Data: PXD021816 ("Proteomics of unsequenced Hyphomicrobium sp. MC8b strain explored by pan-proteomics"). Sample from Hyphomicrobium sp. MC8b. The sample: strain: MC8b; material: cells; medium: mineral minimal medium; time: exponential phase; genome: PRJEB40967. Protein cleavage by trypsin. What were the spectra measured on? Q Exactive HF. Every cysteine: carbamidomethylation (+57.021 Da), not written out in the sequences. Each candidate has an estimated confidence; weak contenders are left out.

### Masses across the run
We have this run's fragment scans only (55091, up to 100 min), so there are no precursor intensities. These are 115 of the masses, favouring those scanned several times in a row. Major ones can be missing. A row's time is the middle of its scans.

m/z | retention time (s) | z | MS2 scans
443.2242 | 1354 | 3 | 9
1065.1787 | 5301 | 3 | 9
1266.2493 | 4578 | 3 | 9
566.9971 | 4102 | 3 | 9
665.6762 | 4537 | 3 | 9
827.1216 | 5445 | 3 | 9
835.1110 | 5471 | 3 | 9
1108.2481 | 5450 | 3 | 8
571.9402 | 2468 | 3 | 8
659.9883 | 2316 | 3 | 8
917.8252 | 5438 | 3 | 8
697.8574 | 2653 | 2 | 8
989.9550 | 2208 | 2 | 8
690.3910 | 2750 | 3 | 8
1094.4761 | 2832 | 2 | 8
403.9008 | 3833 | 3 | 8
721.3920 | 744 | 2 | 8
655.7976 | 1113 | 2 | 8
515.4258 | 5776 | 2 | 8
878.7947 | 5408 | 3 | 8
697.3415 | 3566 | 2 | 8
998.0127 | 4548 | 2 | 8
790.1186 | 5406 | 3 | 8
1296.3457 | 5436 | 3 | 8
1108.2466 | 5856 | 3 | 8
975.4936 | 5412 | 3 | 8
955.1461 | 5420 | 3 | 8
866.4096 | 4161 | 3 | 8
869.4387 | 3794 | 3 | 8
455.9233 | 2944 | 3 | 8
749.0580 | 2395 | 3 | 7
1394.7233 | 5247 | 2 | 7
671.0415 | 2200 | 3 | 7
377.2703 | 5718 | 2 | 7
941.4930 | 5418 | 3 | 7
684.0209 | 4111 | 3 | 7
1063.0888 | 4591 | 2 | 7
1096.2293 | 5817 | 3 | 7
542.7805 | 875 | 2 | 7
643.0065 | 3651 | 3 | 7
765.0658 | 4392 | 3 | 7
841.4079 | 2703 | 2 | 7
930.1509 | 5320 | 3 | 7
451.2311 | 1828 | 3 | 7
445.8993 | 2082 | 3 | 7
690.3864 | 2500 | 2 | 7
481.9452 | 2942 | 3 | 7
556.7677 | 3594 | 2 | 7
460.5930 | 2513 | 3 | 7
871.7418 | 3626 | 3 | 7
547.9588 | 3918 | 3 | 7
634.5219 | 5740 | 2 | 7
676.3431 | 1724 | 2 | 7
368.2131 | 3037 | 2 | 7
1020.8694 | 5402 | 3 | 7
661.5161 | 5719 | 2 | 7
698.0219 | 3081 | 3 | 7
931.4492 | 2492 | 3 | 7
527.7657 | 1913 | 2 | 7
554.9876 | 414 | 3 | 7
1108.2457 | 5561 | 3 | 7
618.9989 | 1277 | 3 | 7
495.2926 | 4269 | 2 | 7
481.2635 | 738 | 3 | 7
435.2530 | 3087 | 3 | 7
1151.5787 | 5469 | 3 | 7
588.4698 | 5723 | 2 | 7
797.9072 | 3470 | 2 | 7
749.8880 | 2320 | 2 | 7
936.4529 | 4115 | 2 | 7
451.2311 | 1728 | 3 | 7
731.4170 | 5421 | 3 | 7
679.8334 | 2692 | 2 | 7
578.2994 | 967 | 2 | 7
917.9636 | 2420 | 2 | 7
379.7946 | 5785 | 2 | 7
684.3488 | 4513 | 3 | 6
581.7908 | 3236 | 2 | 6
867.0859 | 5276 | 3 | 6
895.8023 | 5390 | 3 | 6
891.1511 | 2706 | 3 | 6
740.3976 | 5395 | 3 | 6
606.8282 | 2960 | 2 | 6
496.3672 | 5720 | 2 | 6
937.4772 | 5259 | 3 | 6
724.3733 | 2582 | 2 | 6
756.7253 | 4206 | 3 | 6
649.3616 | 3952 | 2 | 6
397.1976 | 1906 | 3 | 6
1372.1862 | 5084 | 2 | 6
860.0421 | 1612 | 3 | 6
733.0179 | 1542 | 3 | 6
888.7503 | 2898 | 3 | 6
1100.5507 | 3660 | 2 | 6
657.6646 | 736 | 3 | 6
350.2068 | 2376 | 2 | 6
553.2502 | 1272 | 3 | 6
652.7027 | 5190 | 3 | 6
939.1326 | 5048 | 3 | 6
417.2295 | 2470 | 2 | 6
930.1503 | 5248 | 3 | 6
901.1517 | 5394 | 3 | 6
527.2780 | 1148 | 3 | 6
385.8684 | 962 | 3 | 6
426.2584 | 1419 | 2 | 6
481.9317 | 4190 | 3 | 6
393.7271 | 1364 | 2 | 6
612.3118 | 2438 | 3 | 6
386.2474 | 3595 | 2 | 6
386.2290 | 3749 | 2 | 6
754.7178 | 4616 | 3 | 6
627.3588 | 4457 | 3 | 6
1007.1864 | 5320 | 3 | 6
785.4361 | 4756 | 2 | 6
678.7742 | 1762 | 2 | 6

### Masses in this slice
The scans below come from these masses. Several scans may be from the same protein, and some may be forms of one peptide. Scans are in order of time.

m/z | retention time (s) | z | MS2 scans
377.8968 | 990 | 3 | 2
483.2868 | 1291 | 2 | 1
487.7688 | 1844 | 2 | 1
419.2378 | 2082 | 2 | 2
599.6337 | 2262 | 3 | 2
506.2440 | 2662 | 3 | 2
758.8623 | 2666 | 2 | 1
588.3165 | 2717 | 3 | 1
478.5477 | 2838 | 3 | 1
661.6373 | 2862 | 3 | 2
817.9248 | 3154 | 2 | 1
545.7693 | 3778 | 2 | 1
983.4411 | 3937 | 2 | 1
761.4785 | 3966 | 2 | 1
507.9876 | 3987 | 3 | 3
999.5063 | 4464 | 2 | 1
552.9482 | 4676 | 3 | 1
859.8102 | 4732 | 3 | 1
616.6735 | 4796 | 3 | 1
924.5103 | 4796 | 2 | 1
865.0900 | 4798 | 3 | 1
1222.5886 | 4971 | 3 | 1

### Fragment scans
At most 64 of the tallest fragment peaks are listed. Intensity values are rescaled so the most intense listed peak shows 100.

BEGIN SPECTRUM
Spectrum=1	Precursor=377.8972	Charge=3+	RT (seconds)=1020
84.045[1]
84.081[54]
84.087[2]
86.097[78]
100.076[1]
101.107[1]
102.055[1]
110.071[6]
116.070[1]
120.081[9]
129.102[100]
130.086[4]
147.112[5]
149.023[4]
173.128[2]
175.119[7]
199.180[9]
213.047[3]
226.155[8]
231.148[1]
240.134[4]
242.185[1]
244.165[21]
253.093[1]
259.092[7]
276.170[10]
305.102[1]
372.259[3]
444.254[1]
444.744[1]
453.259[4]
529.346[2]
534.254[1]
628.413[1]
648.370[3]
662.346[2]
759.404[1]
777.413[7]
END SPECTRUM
Peak assignments:
y1 +K: 147.112
y2 +P: 244.165
y3 +K: 372.259
y5 +EF: 648.370
y6 +E: 777.413
y7++ +K: 453.259
y1-H2O: 129.102
y1-NH3: 130.086
y2-H2O: 226.155
y6-H2O: 759.404
y7-H2O++: 444.254
y7-NH3++: 444.744
a2: 199.180
KEEF internal: 534.254
immonium E-H2O: 84.045
immonium K-NH3: 84.081
immonium L/I: 86.097
immonium K: 101.107
immonium E: 102.055
immonium F: 120.081
Best candidate: LIKEEFKPK (99%)
Protein: Methylmalonyl-CoA mutase (HYPDE_36393, N0BFS3, Hyphomicrobium denitrificans)

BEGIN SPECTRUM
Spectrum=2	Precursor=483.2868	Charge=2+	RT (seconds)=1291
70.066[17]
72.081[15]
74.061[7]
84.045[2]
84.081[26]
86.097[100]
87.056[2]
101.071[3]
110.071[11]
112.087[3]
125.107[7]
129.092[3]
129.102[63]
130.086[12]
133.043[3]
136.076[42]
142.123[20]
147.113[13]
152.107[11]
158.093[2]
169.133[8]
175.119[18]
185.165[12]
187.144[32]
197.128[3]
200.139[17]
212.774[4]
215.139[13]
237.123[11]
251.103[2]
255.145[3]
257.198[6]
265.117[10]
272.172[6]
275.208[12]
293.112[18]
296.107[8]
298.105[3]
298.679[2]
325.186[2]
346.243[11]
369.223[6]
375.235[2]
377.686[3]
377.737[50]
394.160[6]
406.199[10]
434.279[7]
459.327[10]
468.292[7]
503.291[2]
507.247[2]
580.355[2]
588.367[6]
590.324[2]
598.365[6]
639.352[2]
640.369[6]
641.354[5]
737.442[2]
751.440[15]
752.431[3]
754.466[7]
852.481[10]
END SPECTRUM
Peak assignments:
y1 +K: 147.113
y2 +K: 275.208
y3 +A: 346.243
y4 +L: 459.327
y5 +E: 588.367
y6 +Y: 751.440
y7 +T: 852.481
b2 +LT: 215.139
b4 +YE: 507.247
y1-H2O: 129.102
y1-NH3: 130.086
y2-H2O: 257.198
b2-H2O: 197.128
a2: 187.144
TYE internal: 394.160
YEL internal: 406.199
immonium T: 74.061
immonium E-H2O: 84.045
immonium K-NH3: 84.081
immonium L/I: 86.097
immonium Y: 136.076
Best candidate: LTYELAKK (99%)
Protein: a variant or close relative of Methylmalonyl-CoA mutase (HYPDE_36393, N0BFS3, Hyphomicrobium denitrificans)

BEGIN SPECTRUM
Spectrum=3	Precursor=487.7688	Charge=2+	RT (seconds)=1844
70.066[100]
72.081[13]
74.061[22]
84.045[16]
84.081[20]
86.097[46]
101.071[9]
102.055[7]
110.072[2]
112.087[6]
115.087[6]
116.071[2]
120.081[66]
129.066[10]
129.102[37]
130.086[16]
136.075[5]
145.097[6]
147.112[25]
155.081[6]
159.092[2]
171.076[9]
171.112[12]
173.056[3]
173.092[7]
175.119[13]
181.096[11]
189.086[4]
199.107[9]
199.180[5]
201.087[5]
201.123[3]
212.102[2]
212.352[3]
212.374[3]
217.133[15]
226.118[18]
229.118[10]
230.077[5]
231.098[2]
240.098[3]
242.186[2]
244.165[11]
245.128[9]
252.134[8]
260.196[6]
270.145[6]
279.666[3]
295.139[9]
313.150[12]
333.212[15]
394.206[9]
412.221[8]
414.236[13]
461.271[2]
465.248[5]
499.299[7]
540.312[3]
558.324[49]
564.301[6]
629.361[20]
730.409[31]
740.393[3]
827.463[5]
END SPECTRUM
Peak assignments:
y1 +K: 147.112
y3 +SV: 333.212
y4 +Q: 461.271
y5 +P: 558.324
y5++: 279.666
y6 +A: 629.361
y7 +T: 730.409
y8 +P: 827.463
y8++: 414.236
b2 +FP: 245.128
y1-H2O: 129.102
y1-NH3: 130.086
y5-H2O: 540.312
a2: 217.133
TA-CO internal: 145.097
TA-H2O internal: 155.081
PT-CO internal: 171.112
TA internal: 173.092
PT-H2O internal: 181.096
PT internal: 199.107
PQ internal: 226.118
PTA-H2O internal: 252.134
PTA internal: 270.145
PQS-H2O internal: 295.139
PQS internal: 313.150
PQSV internal: 412.221
immonium P: 70.066
immonium V: 72.081
immonium T: 74.061
immonium Q-NH3: 84.045
immonium K-NH3: 84.081
immonium Q: 101.071
immonium F: 120.081
Best candidate: FPTAPQSVK (99%)
Protein: Cell division coordinator CpoB (cpoB, N0B702, Hyphomicrobium denitrificans)

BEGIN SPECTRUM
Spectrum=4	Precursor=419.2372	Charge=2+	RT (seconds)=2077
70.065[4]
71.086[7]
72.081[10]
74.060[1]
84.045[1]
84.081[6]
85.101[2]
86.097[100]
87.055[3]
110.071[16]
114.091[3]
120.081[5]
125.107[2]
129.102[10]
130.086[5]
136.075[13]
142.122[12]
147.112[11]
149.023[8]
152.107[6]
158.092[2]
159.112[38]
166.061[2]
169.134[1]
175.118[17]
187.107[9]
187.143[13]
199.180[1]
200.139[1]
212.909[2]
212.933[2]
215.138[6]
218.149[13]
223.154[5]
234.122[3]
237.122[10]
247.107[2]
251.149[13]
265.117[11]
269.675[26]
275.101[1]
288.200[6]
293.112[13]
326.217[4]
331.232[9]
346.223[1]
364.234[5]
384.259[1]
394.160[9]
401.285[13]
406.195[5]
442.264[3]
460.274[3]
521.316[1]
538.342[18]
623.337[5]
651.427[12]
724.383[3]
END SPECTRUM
Relative to scan 2, the neutral mass is about 128.10 Da lighter. Recurring here: scan 2's b2 and y1. Shifted by that mass: that scan's y3 to 218.149 (y2 here), y4 to 331.232 (y3 here), y5 to 460.274 (y4 here), y6 to 623.337 (y5 here), y7 to 724.383 (y6 here).
Peak assignments:
y1 +K: 147.112
y2 +A: 218.149
y3 +L: 331.232
y4 +E: 460.274
y5 +Y: 623.337
y6 +T: 724.383
b2 +LT: 215.138
y1-H2O: 129.102
y1-NH3: 130.086
y2-H2O: 200.139
y4-H2O: 442.264
a2: 187.143
TYE internal: 394.160
YEL internal: 406.195
immonium T: 74.060
immonium E-H2O: 84.045
immonium K-NH3: 84.081
immonium L/I: 86.097
immonium Y: 136.075
Best candidate: LTYELAK (90%)
Protein: a variant or close relative of Methylmalonyl-CoA mutase (HYPDE_36393, N0BFS3, Hyphomicrobium denitrificans)

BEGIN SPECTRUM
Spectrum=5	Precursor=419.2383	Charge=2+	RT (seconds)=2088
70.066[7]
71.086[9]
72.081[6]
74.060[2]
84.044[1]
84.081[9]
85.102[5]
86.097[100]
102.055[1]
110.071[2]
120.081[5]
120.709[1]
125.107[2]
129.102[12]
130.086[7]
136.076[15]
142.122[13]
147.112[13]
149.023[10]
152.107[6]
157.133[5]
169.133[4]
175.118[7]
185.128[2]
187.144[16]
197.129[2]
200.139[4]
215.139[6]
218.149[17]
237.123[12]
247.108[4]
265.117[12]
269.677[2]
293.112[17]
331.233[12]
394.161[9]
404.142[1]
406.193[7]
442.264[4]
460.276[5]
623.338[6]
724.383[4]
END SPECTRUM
Same precursor as scan 4 and at about the same time. Shared peaks include scan 4's b2, y1, y2, y3, y4, y5 and y6.
Peak assignments:
y1 +K: 147.112
y2 +A: 218.149
y3 +L: 331.233
y4 +E: 460.276
y5 +Y: 623.338
y6 +T: 724.383
b2 +LT: 215.139
y1-H2O: 129.102
y1-NH3: 130.086
y2-H2O: 200.139
y4-H2O: 442.264
b2-H2O: 197.129
a2: 187.144
LA-CO internal: 157.133
LA internal: 185.128
TY-CO internal: 237.123
TY-H2O internal: 247.108
TY internal: 265.117
YE internal: 293.112
TYE internal: 394.161
YEL internal: 406.193
immonium T: 74.060
immonium E-H2O: 84.044
immonium K-NH3: 84.081
immonium L/I: 86.097
immonium E: 102.055
immonium Y: 136.076
Best candidate: LTYELAK (99%)
Protein: a variant or close relative of Methylmalonyl-CoA mutase (HYPDE_36393, N0BFS3, Hyphomicrobium denitrificans)

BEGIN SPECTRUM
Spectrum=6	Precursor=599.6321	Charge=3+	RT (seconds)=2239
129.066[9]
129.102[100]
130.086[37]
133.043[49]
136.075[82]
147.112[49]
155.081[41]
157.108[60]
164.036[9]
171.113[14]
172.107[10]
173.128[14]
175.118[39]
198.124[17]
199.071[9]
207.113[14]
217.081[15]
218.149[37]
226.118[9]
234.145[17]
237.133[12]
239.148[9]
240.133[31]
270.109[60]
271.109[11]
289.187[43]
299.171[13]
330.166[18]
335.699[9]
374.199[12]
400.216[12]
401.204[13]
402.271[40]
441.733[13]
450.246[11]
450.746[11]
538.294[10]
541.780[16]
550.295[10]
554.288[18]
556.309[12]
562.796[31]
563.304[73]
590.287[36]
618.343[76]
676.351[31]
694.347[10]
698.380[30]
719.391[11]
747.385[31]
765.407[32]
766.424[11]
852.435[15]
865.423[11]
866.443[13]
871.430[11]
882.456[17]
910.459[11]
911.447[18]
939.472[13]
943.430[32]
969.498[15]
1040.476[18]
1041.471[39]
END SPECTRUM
Peak assignments:
y1 +K: 147.112
y2 +S: 234.145
y6: 618.343
y7 +F: 765.407
y8 +S: 852.435
y9 +S: 939.472
b2 +LG: 171.113
b3 +Q: 299.171
b5 +KD(me): 556.309
b7 +AA: 698.380
b11++: 590.287
y1-H2O: 129.102
y1-NH3: 130.086
y7-H2O++: 374.199
b5-H2O: 538.294
KD(me)AA internal: 400.216
ELAS internal: 401.204
immonium C(cam): 133.043
Best candidate: LGQKD(me)AACSSFAELASK (70%) or LGQK(me)DAACSSFAELASK (20%)
Protein: Cell division coordinator CpoB (cpoB, N0B702, Hyphomicrobium denitrificans)

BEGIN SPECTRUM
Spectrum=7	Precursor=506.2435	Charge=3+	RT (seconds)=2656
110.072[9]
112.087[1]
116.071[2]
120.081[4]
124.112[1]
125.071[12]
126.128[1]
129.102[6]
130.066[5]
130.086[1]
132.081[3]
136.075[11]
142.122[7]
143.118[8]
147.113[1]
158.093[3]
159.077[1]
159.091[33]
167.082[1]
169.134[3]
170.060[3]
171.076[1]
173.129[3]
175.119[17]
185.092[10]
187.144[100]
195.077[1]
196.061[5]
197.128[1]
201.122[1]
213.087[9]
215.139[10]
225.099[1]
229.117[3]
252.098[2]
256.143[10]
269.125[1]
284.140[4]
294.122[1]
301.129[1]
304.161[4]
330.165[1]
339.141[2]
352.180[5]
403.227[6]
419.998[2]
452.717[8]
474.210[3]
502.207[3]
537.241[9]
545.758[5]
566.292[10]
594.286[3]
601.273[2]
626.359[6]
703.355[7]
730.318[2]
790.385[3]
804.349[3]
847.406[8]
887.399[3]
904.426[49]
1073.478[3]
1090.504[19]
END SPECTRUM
Peak assignments:
y1 +R: 175.119
y2 +E: 304.161
y3 +V: 403.227
y4 +Y: 566.292
y5 +H: 703.355
y5++: 352.180
y6 +S: 790.385
y7 +G: 847.406
y8 +G: 904.426
y8++: 452.717
y9 +W: 1090.504
y9++: 545.758
y10++ +P: 594.286
b2 +TI: 215.139
b3 +D: 330.165
y1-NH3: 158.093
y8-NH3: 887.399
y9-NH3: 1073.478
y9-NH3++: 537.241
b2-H2O: 197.128
a2: 187.144
DP-CO internal: 185.092
ID-CO internal: 201.122
DP internal: 213.087
SH internal: 225.099
ID internal: 229.117
PW-CO internal: 256.143
PW internal: 284.140
HY internal: 301.129
GGSH internal: 339.141
immonium H: 110.072
immonium R-NH3: 112.087
immonium Y: 136.075
immonium W: 159.091
Best candidate: TIDPWGGSHYVER (99%)
Protein: a variant or close relative of Methylmalonyl-CoA mutase (HYPDE_36393, N0BFS3, Hyphomicrobium denitrificans)

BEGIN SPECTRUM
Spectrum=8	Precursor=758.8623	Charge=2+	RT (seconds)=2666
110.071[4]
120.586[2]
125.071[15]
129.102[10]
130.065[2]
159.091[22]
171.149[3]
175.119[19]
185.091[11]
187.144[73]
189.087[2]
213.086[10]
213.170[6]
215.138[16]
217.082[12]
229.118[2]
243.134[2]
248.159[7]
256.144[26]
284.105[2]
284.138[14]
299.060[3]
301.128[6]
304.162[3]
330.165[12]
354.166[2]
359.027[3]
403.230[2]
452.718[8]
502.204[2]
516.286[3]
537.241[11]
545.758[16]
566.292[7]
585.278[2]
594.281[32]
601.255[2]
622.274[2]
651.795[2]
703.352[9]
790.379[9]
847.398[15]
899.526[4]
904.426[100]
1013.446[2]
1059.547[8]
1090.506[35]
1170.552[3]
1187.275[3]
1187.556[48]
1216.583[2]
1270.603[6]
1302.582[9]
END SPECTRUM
The same neutral mass as scan 7, in a different charge state and at about the same time. The peaks in common include that scan's y5, y6, y7, y8, y8++, y9, y9++ and y10++.
Peak assignments:
y1 +R: 175.119
y2 +E: 304.162
y3 +V: 403.230
y4 +Y: 566.292
y5 +H: 703.352
y6 +S: 790.379
y7 +G: 847.398
y8 +G: 904.426
y8++: 452.718
y9 +W: 1090.506
y9++: 545.758
y10 +P: 1187.556
y10++: 594.281
y11 +D: 1302.582
y11++: 651.795
b2 +TI: 215.138
b3 +D: 330.165
y9-NH3++: 537.241
y10-H2O++: 585.278
a2: 187.144
DP-CO internal: 185.091
DP internal: 213.086
ID internal: 229.118
PW-CO internal: 256.144
PW internal: 284.138
HY internal: 301.128
PWGGSH internal: 622.274
immonium H: 110.071
immonium W: 159.091
Best candidate: TIDPWGGSHYVER (99%)
Protein: a variant or close relative of Methylmalonyl-CoA mutase (HYPDE_36393, N0BFS3, Hyphomicrobium denitrificans)

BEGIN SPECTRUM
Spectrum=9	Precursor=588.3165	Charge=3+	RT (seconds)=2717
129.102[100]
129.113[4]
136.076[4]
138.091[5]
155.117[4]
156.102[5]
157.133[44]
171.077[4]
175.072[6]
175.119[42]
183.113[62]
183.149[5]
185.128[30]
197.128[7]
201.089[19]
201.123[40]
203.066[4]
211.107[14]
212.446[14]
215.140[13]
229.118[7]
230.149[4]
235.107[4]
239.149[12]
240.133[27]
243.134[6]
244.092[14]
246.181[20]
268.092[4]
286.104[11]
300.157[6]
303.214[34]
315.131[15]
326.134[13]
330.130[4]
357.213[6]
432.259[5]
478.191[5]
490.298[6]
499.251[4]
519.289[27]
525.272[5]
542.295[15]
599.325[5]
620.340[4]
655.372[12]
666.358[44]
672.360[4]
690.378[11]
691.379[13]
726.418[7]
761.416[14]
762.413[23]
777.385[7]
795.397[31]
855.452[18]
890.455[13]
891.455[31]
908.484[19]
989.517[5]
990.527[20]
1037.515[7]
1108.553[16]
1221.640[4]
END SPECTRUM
Peak assignments:
y1 +R: 175.119
y2 +K: 303.214
y3 +E: 432.259
y4 +S: 519.289
y5 +F: 666.358
y6 +E: 795.397
y7 +L: 908.484
y8 +E: 1037.515
y9 +A: 1108.553
y10 +L: 1221.640
b5: 542.295
b6 +L: 655.372
b7 +A: 726.418
b8 +E: 855.452
y6-H2O: 777.385
y7-NH3: 891.455
b5-NH3: 525.272
DQA internal: 315.131
immonium R: 129.113
Best candidate: KVDQALAELEFSEKR (99%)
Protein: Large ribosomal subunit protein uL22 (rplV, N0B3V7, Hyphomicrobium denitrificans)

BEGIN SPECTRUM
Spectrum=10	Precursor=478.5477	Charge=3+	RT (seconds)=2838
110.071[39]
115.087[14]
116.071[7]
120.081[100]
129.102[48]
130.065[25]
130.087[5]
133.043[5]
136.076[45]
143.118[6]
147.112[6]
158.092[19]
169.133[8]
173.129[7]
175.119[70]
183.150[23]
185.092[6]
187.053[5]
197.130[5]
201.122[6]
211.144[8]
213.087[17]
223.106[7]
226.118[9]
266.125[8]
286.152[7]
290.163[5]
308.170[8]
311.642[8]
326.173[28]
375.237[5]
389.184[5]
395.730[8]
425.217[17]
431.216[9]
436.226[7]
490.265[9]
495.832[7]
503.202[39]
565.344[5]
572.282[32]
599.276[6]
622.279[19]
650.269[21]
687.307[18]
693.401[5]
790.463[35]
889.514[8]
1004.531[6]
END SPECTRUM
Peak assignments:
y1 +R: 175.119
y3 +SY: 425.217
y4 +F: 572.282
y5 +D: 687.307
b4: 503.202
b5 +F: 650.269
y1-NH3: 158.092
a1: 133.043
a5: 622.279
PD-CO internal: 185.092
PD internal: 213.087
immonium F: 120.081
immonium Y: 136.076
Best candidate: CARDFPDFSYR (95%)
Protein: Lectin-like protein BA14k (SAMN04488557_1917, A0A1I7NF87, Hyphomicrobium facile)

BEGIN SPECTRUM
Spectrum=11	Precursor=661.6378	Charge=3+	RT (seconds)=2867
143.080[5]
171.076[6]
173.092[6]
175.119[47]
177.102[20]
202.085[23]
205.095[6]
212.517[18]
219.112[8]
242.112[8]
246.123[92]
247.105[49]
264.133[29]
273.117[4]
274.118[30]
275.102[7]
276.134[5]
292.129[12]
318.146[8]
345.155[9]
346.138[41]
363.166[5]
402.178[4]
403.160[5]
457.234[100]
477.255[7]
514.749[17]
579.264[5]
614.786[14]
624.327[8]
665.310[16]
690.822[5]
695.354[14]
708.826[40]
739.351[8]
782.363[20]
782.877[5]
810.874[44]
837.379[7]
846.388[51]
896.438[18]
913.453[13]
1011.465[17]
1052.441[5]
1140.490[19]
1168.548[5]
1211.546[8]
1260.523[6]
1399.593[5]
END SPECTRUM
Peak assignments:
y1 +R: 175.119
y7: 913.453
y7++: 457.234
y8++ +D: 514.749
y9++ +E: 579.264
y10++ +A: 614.786
y11++ +T: 665.310
y12++ +S: 708.826
y13++ +F: 782.363
y14++ +G: 810.874
y15++ +A: 846.388
b2 +QY: 292.129
b3 +A: 363.166
y3-NH3: 477.255
y4-NH3: 624.327
y5-NH3: 695.354
y7-NH3: 896.438
y8-NH3: 1011.465
y9-NH3: 1140.490
y10-NH3: 1211.546
y15-H2O++: 837.379
b2-H2O: 274.118
b2-NH3: 275.102
b3-H2O: 345.155
b3-NH3: 346.138
b4-H2O: 402.178
b4-NH3: 403.160
b10-H2O: 1052.441
a2: 264.133
TA internal: 173.092
GF-CO internal: 177.102
GF internal: 205.095
AF internal: 219.112
SNA internal: 273.117
AGF internal: 276.134
Best candidate: QYAGFSTAEDSNAFYRR (99%)
Protein: Methylmalonyl-CoA mutase (HYPDE_36393, N0BFS3, Hyphomicrobium denitrificans)

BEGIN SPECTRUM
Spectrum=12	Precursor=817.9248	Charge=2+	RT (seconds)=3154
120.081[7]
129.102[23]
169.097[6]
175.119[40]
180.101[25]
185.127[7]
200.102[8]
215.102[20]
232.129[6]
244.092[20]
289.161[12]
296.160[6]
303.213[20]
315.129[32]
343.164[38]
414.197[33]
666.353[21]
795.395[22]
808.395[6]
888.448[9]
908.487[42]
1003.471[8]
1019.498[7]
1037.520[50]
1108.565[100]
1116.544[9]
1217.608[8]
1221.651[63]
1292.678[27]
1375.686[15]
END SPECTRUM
Relative to scan 9, this peptide measures about 128.09 Da lighter. The peaks in common include that scan's y1, y2, y5, y6, y7, y8, y9 and y10. Shifted by that mass: that scan's b5 to 414.197 (b4 here).
Peak assignments:
y1 +R: 175.119
y2 +K: 303.213
y5 +FSE: 666.353
y6 +E: 795.395
y7 +L: 908.487
y8 +E: 1037.520
y9 +A: 1108.565
y10 +L: 1221.651
y11 +A: 1292.678
b2 +VD: 215.102
b3 +Q: 343.164
b4 +A: 414.197
b10: 1116.544
y8-H2O: 1019.498
AL internal: 185.127
QA internal: 200.102
DQ internal: 244.092
DQA internal: 315.129
immonium F: 120.081
Best candidate: VDQALAELEFSEKR (99%)
Protein: Large ribosomal subunit protein uL22 (rplV, N0B3V7, Hyphomicrobium denitrificans)

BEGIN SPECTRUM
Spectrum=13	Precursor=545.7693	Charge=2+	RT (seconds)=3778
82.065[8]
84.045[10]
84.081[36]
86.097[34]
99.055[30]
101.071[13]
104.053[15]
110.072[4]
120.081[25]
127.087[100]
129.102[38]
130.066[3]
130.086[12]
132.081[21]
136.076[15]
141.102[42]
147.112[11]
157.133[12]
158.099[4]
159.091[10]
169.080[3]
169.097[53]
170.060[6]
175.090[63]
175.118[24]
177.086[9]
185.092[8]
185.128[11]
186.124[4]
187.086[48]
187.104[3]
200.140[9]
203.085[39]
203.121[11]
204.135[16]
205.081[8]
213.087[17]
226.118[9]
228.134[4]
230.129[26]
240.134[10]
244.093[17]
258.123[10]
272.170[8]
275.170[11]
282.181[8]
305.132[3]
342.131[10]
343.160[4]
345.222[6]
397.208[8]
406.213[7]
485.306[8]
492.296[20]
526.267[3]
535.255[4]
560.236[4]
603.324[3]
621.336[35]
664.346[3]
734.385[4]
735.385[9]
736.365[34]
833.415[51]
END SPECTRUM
Peak assignments:
y1 +R: 175.118
y3 +AV: 345.222
y4 +F: 492.296
y5 +E: 621.336
y6 +D: 736.365
y7 +P: 833.415
b2 +AW: 258.123
y5-H2O: 603.324
a2: 230.129
PDE internal: 342.131
PDEFA internal: 560.236
immonium E-H2O: 84.045
immonium F: 120.081
immonium W: 159.091
Best candidate: AWPDEFAVR (99%)
Protein: CHAD domain-containing protein (SAMN04488557_0559, A0A1I7MWH8, Hyphomicrobium facile)

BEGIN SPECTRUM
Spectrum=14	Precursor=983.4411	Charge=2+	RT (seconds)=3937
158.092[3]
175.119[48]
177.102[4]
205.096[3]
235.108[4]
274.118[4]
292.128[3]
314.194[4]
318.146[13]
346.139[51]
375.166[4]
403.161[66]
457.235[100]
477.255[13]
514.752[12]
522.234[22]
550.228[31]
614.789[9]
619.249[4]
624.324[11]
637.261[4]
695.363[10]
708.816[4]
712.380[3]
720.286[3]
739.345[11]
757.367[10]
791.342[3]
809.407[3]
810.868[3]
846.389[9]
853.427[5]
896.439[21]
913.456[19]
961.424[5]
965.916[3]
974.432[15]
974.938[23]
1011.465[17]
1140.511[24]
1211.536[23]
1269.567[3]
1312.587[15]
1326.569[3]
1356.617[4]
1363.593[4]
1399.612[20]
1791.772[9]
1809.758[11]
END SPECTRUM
Compared with scan 11, the neutral mass is about 17.02 Da lighter. Shared peaks include that scan's y1, y7, y8++, y10++, y14++ and y15++. Shifted by that mass: scan 11's b3 to 346.139.
Peak assignments:
y1 +R: 175.119
y5: 712.380
y7 +SN: 913.456
y8++ +D: 514.752
y10++ +AE: 614.789
y14++: 810.868
y15++ +A: 846.389
b3 +(pyro)-QYA: 346.139
b4 +G: 403.161
b5 +F: 550.228
b6 +S: 637.261
b16: 1791.772
y1-NH3: 158.092
y2-NH3: 314.194
y3-NH3: 477.255
y4-NH3: 624.324
y5-NH3: 695.363
y6-NH3: 809.407
y7-NH3: 896.439
y8-NH3: 1011.465
y9-NH3: 1140.511
y10-NH3: 1211.536
y11-NH3: 1312.587
y12-NH3: 1399.612
b6-H2O: 619.249
b8-H2O: 791.342
a3: 318.146
a4: 375.166
a5: 522.234
p-H2O++: 974.432
GF-CO internal: 177.102
GF internal: 205.096
YA internal: 235.108
YAG internal: 292.128
p-H2O++ 13C: 974.938
Best candidate: (pyro)-QYAGFSTAEDSNAFYRR (99%)
Protein: Methylmalonyl-CoA mutase (HYPDE_36393, N0BFS3, Hyphomicrobium denitrificans)

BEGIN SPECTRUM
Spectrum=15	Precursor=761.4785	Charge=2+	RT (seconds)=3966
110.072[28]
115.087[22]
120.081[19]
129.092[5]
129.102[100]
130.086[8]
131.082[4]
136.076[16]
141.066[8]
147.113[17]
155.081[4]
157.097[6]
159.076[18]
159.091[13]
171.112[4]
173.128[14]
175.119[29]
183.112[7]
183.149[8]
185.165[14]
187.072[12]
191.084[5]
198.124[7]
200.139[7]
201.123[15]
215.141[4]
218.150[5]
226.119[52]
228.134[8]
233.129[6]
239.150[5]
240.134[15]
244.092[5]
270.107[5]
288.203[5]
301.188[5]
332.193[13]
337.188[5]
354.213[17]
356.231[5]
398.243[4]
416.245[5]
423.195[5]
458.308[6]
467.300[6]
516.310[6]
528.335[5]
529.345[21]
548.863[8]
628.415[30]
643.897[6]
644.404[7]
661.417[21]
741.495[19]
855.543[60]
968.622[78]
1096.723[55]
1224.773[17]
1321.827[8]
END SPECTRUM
Peak assignments:
y1 +R: 175.119
y2 +I: 288.203
y4 +GL: 458.308
y5 +A: 529.345
y6 +V: 628.415
y7 +L: 741.495
y8 +N: 855.543
y9 +L: 968.622
y10 +K: 1096.723
y10++: 548.863
y11 +Q: 1224.773
y12 +P: 1321.827
y12++: 661.417
b2 +IS: 201.123
b2-H2O: 183.112
a2: 173.128
VA internal: 171.112
PQ-CO internal: 198.124
LN-CO internal: 200.139
PQ internal: 226.119
LN internal: 228.134
PQK internal: 354.213
KLN internal: 356.231
NLVA internal: 398.243
PQKL internal: 467.300
Best candidate: ISPQKLNLVAGLIR (99%)
Protein: Large ribosomal subunit protein uL22 (rplV, N0B3V7, Hyphomicrobium denitrificans)

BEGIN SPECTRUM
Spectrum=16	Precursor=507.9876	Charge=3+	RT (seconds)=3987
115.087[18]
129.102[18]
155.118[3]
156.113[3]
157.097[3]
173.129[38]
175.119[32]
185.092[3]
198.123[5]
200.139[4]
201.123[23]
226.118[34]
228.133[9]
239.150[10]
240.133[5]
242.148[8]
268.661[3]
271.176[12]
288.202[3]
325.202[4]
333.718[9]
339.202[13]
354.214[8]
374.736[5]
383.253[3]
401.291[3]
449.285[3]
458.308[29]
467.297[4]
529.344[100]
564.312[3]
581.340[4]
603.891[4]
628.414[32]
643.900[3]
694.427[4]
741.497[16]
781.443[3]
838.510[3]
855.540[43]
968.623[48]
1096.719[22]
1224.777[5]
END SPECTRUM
Same neutral mass as scan 15, in a different charge state and at about the same time. Recurring here: that scan's y4, y5, y6, y7, y8, y9, y10 and y11.
Peak assignments:
y1 +R: 175.119
y2 +I: 288.202
y3 +L: 401.291
y4 +G: 458.308
y5 +A: 529.344
y6 +V: 628.414
y7 +L: 741.497
y8 +N: 855.540
y9 +L: 968.623
y10 +K: 1096.719
y11 +Q: 1224.777
b2 +IS: 201.123
y2-NH3: 271.176
y8-NH3: 838.510
b5-H2O++: 268.661
b6-H2O++: 325.202
a2: 173.129
SP-CO internal: 157.097
SP internal: 185.092
PQ-CO internal: 198.123
LN-CO internal: 200.139
PQ internal: 226.118
LN internal: 228.133
AGL internal: 242.148
PQK internal: 354.214
PQKL internal: 467.297
PQKLN internal: 581.340
PQKLNL internal: 694.427
Best candidate: ISPQKLNLVAGLIR (99%)
Protein: Large ribosomal subunit protein uL22 (rplV, N0B3V7, Hyphomicrobium denitrificans)

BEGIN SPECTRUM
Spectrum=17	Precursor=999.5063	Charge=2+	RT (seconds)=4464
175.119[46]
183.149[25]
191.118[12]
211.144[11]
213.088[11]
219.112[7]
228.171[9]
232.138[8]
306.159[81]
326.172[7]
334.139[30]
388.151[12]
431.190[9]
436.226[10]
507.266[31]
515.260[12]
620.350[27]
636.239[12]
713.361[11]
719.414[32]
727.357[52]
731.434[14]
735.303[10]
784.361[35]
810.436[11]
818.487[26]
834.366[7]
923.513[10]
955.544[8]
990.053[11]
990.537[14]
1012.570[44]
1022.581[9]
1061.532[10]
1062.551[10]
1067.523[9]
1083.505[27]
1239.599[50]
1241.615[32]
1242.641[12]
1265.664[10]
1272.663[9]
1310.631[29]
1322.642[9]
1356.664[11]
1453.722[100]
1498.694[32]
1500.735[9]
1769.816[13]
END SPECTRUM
Peak assignments:
y1 +R: 175.119
y2 +M: 306.159
y6: 784.361
y9 +AID: 1083.505
y11 +GV: 1239.599
y12 +A: 1310.631
y14 +GM: 1498.694
y17 +GDV: 1769.816
b2 +VK: 228.171
b2-NH3: 211.144
Best candidate: VKGDVGMAGVAIDSIYDMR via the M+1 peak (90%)
Protein: Methylmalonyl-CoA mutase (HYPDE_36393, N0BFS3, Hyphomicrobium denitrificans)

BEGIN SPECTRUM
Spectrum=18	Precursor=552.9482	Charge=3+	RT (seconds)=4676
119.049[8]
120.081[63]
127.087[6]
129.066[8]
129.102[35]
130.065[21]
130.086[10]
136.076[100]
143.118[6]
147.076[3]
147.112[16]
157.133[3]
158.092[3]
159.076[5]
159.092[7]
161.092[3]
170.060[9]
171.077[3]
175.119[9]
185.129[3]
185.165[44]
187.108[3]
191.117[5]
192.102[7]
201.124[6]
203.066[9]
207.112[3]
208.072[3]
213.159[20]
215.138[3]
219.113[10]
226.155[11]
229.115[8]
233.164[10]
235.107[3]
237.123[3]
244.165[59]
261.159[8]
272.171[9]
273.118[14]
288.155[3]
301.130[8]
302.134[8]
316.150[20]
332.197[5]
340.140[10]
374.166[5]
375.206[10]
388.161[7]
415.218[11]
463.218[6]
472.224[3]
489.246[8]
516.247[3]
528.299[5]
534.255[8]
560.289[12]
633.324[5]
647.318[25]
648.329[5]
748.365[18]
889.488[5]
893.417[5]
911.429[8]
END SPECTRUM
Peak assignments:
y1 +K: 147.112
y2 +P: 244.165
y3 +M: 375.206
y4 +N: 489.246
y5 +A: 560.289
y6 +S: 647.318
y7 +T: 748.365
y8 +Y: 911.429
b2 +IV: 213.159
b4 +SD: 415.218
b5 +I: 528.299
y1-H2O: 129.102
y1-NH3: 130.086
y2-H2O: 226.155
y4-NH3: 472.224
y8-H2O: 893.417
a2: 185.165
SA internal: 159.076
VS internal: 187.108
FA-CO internal: 191.117
SD internal: 203.066
AY-CO internal: 207.112
FA internal: 219.113
IF-CO internal: 233.164
AY internal: 235.107
IF internal: 261.159
SAN internal: 273.118
VSD internal: 302.134
SDI internal: 316.150
IFA internal: 332.197
TSAN internal: 374.166
SDIF internal: 463.218
immonium F: 120.081
immonium Y: 136.076
Best candidate: IVSDIFAYTSANMPK (99%)
Protein: Methylmalonyl-CoA mutase (HYPDE_36393, N0BFS3, Hyphomicrobium denitrificans)

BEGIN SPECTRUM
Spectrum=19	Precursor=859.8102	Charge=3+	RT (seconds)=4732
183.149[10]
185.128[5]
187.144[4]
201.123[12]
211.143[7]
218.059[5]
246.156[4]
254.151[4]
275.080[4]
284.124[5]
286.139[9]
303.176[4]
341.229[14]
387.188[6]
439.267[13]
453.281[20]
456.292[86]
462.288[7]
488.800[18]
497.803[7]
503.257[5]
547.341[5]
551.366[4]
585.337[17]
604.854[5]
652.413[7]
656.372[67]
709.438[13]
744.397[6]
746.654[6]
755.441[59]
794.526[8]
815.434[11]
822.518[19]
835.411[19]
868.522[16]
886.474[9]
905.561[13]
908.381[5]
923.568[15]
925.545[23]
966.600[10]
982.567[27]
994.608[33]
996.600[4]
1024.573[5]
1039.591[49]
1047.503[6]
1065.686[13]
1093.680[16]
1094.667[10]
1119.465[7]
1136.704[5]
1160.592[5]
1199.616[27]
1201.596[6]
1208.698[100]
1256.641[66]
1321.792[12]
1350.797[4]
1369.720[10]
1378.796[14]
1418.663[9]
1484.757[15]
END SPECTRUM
Peak assignments:
y2 +AR: 246.156
y4 +PL: 456.292
y5 +E: 585.337
y6 +A: 656.372
y7 +V: 755.441
y8 +L: 868.522
y9 +G: 925.545
y10 +G: 982.567
y11 +G: 1039.591
y12 +C: 1199.616
y13 +G: 1256.641
y14 +I: 1369.720
y15 +D: 1484.757
b2 +AL: 185.128
b3 +R: 341.229
b5 +PL: 551.366
b11: 1093.680
b11++: 547.341
b12 +D: 1208.698
b12++: 604.854
b13 +I: 1321.792
b14 +G: 1378.796
y4-NH3: 439.267
PL-CO internal: 183.149
LS internal: 201.123
PL internal: 211.143
GC internal: 218.059
GCG internal: 275.080
DIG internal: 286.139
Best candidate: ALRPLSGLTAIDIGCGGGLVAEPLAR (99%)
Protein: Ubiquinone biosynthesis O-methyltransferase (ubiG, A0A1I7NUD2, Hyphomicrobium facile)

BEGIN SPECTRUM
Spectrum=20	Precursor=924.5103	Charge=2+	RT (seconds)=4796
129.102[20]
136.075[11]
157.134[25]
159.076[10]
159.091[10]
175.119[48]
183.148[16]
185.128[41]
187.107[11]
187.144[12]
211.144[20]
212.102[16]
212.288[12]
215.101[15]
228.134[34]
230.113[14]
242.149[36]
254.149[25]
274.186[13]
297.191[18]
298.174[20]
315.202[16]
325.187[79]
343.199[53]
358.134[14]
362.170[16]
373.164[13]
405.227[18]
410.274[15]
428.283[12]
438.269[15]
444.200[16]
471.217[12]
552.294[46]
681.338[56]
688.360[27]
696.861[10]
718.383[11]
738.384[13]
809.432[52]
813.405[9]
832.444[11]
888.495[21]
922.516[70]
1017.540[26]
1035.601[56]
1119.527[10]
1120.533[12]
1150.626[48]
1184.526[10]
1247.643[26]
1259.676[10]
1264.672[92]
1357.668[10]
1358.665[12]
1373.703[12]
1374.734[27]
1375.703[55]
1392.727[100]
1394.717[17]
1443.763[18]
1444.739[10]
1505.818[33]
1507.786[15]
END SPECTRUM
Peak assignments:
y1 +R: 175.119
y2 +V: 274.186
y3 +M: 405.227
y4 +F: 552.294
y5 +E: 681.338
y6 +K: 809.432
y7 +L: 922.516
y8 +I: 1035.601
y9 +D: 1150.626
y10 +N: 1264.672
y11 +Q: 1392.727
y11++: 696.861
y12 +I: 1505.818
y14++ +GT: 832.444
b2 +LA: 185.128
b3 +G: 242.149
b4 +T: 343.199
b8: 813.405
y10-NH3: 1247.643
y11-NH3: 1375.703
y11-NH3++: 688.360
b4-H2O: 325.187
b5-H2O: 438.269
a2: 157.134
a4: 315.202
GT internal: 159.076
AGT-H2O internal: 212.102
AGT internal: 230.113
QND internal: 358.134
IQND internal: 471.217
Best candidate: LAGTIQNDILKEFMVR (99%)
Protein: Methylmalonyl-CoA mutase (HYPDE_36393, N0BFS3, Hyphomicrobium denitrificans)

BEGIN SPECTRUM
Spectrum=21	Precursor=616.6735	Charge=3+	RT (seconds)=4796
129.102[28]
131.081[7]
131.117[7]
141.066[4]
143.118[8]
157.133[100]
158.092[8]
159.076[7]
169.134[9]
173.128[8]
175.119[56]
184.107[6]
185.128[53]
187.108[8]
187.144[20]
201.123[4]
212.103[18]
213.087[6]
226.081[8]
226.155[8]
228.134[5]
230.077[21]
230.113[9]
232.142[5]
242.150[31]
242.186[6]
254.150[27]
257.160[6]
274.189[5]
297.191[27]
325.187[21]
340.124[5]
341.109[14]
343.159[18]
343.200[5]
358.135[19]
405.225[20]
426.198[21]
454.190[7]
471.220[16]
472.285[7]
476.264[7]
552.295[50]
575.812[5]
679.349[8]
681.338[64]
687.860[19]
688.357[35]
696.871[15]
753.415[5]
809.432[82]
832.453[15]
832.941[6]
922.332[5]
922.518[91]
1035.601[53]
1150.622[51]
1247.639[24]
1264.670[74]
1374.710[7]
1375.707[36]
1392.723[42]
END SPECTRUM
Same neutral mass as scan 20, in a different charge state and at about the same time. Shared peaks include scan 20's y6, y7, y8, y9, y10, y11, y11++ and y14++.
Peak assignments:
y1 +R: 175.119
y2 +V: 274.189
y3 +M: 405.225
y4 +F: 552.295
y5 +E: 681.338
y6 +K: 809.432
y7 +L: 922.518
y8 +I: 1035.601
y9 +D: 1150.622
y9++: 575.812
y10 +N: 1264.670
y11 +Q: 1392.723
y11++: 696.871
y12++ +I: 753.415
y14++ +GT: 832.453
b2 +LA: 185.128
b3 +G: 242.150
b4 +T: 343.200
y1-NH3: 158.092
y2-NH3: 257.160
y10-NH3: 1247.639
y11-H2O: 1374.710
y11-NH3: 1375.707
y11-H2O++: 687.860
y11-NH3++: 688.357
b4-H2O: 325.187
a2: 157.133
GT-CO internal: 131.081
GT-H2O internal: 141.066
GT internal: 159.076
AGT-H2O internal: 212.103
ND internal: 230.077
AGT internal: 230.113
LK internal: 242.186
NDI internal: 343.159
QND internal: 358.135
IQND internal: 471.220
Best candidate: LAGTIQNDILKEFMVR (99%)
Protein: Methylmalonyl-CoA mutase (HYPDE_36393, N0BFS3, Hyphomicrobium denitrificans)

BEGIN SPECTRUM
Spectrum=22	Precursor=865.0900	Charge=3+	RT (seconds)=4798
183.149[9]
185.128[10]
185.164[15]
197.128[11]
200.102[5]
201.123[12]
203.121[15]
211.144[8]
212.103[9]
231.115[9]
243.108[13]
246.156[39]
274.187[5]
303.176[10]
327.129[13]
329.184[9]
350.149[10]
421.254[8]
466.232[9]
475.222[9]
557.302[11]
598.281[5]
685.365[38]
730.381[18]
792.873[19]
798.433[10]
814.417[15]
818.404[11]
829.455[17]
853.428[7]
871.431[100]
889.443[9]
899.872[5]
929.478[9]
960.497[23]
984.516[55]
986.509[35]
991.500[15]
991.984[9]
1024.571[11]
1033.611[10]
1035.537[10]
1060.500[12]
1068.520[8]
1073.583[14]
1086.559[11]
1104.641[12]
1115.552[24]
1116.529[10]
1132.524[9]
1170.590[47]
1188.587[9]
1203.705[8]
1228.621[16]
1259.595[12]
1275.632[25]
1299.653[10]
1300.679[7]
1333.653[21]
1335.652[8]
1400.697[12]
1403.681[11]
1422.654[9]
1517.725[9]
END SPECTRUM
Peak assignments:
y2 +VR: 274.187
y3 +F: 421.254
y5 +TY: 685.365
y6 +E: 814.417
y7 +G: 871.431
y8 +L: 984.516
y9 +W: 1170.590
y10 +Y: 1333.653
b8: 889.443
b10 +GN: 1060.500
b12 +AQ: 1259.595
b13 +Y: 1422.654
y7-H2O: 853.428
GNA internal: 243.108
PND internal: 327.129
Best candidate: KFPNDSLSGNAQYWLGETYFVR via the M+1 peak (90%)
Protein: a variant or close relative of Cell division coordinator CpoB (cpoB, N0B702, Hyphomicrobium denitrificans)

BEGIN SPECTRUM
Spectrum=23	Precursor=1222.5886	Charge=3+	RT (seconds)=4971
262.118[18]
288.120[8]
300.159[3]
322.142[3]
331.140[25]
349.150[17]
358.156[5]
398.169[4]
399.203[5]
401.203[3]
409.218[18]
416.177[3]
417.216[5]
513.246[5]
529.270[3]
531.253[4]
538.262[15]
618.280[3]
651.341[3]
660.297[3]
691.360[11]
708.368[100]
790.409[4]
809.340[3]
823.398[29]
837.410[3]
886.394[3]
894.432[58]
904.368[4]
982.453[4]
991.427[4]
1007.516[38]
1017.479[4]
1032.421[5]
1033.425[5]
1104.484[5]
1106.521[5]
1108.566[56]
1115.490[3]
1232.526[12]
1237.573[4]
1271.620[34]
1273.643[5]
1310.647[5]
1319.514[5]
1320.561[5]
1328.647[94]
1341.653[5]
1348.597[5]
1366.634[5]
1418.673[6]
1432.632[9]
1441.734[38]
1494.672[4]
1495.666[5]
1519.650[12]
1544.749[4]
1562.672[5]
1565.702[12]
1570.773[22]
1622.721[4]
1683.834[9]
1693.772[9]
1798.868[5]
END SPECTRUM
Peak assignments:
y3 +YAR: 409.218
y4 +E: 538.262
y5 +I: 651.341
y6 +G: 708.368
y7 +D: 823.398
y8 +A: 894.432
y9 +I: 1007.516
y10 +T: 1108.566
y11 +Y: 1271.620
y12 +G: 1328.647
y13 +L: 1441.734
y14 +E: 1570.773
y15 +I: 1683.834
y16 +D: 1798.868
b2 +FN: 262.118
b3 +S: 349.150
b10: 1106.521
b11 +M: 1237.573
b13 +QE: 1494.672
b14 +A: 1565.702
b15 +G: 1622.721
b16 +A: 1693.772
y12-H2O: 1310.647
b3-H2O: 331.140
b5-H2O: 531.253
b12-NH3: 1348.597
TAD internal: 288.120
GYT internal: 322.142
TADI internal: 401.203
b13 13C: 1495.666
Best candidate: FNSISISGYHMQEAGATADIELGYTIADGIEYAR via the M+2 peak (60%) or FNSISISGYHMQEAGATADLELGYTIADGIEYAR via the M+2 peak (35%)
Protein: Methylmalonyl-CoA mutase (HYPDE_36393, N0BFS3, Hyphomicrobium denitrificans)

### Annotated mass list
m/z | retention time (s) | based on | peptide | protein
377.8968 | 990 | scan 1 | LIKEEFKPK | Methylmalonyl-CoA mutase (N0BFS3)
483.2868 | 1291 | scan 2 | LTYELAKK | a variant or close relative of Methylmalonyl-CoA mutase (N0BFS3)
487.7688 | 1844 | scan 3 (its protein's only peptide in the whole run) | FPTAPQSVK | cpoB (rests on one peptide)
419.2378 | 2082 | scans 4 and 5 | LTYELAK | a variant or close relative of Methylmalonyl-CoA mutase (N0BFS3)
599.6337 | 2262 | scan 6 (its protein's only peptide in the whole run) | LGQKD(me)AACSSFAELASK (site uncertain) | cpoB (rests on one peptide)
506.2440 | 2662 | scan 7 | TIDPWGGSHYVER | a variant or close relative of Methylmalonyl-CoA mutase (N0BFS3)
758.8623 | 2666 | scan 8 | TIDPWGGSHYVER | a variant or close relative of Methylmalonyl-CoA mutase (N0BFS3)
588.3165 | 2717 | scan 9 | KVDQALAELEFSEKR | rplV
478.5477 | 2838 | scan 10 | CARDFPDFSYR | Lectin-like protein BA14k (A0A1I7NF87)
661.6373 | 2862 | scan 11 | QYAGFSTAEDSNAFYRR | Methylmalonyl-CoA mutase (N0BFS3)
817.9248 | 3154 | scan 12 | VDQALAELEFSEKR | rplV
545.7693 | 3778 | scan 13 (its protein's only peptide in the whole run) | AWPDEFAVR | CHAD domain-containing protein (A0A1I7MWH8) (rests on one peptide)
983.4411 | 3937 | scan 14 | (pyro)-QYAGFSTAEDSNAFYRR | Methylmalonyl-CoA mutase (N0BFS3)
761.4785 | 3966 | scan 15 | ISPQKLNLVAGLIR | rplV
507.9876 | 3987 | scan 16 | ISPQKLNLVAGLIR | rplV
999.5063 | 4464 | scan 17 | VKGDVGMAGVAIDSIYDMR via the M+1 peak | Methylmalonyl-CoA mutase (N0BFS3)
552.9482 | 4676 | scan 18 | IVSDIFAYTSANMPK | Methylmalonyl-CoA mutase (N0BFS3)
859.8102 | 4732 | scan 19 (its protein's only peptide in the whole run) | ALRPLSGLTAIDIGCGGGLVAEPLAR | ubiG (rests on one peptide)
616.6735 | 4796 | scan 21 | LAGTIQNDILKEFMVR | Methylmalonyl-CoA mutase (N0BFS3)
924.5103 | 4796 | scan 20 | LAGTIQNDILKEFMVR | Methylmalonyl-CoA mutase (N0BFS3)
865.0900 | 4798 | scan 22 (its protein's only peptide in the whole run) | KFPNDSLSGNAQYWLGETYFVR via the M+1 peak | a variant or close relative of cpoB (rests on one peptide)
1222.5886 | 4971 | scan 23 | FNSISISGYHMQEAGATADIELGYTIADGIEYAR via the M+2 peak (I or L uncertain) | Methylmalonyl-CoA mutase (N0BFS3)

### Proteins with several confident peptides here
- Scans 1, 2, 4, 5, 7, 8, 11, 14, 17, 18, 20, 21 and 23: 9 peptides of Methylmalonyl-CoA mutase (HYPDE_36393, N0BFS3, Hyphomicrobium denitrificans) or of its close relatives.
- Scans 3, 6 and 22: 3 peptides of Cell division coordinator CpoB (cpoB, N0B702, Hyphomicrobium denitrificans) or of its close relatives.
- Scans 9, 12, 15 and 16: 3 peptides of Large ribosomal subunit protein uL22 (rplV, N0B3V7, Hyphomicrobium denitrificans). These scans cover residues 24-37 and 40-54 of its 149 residues.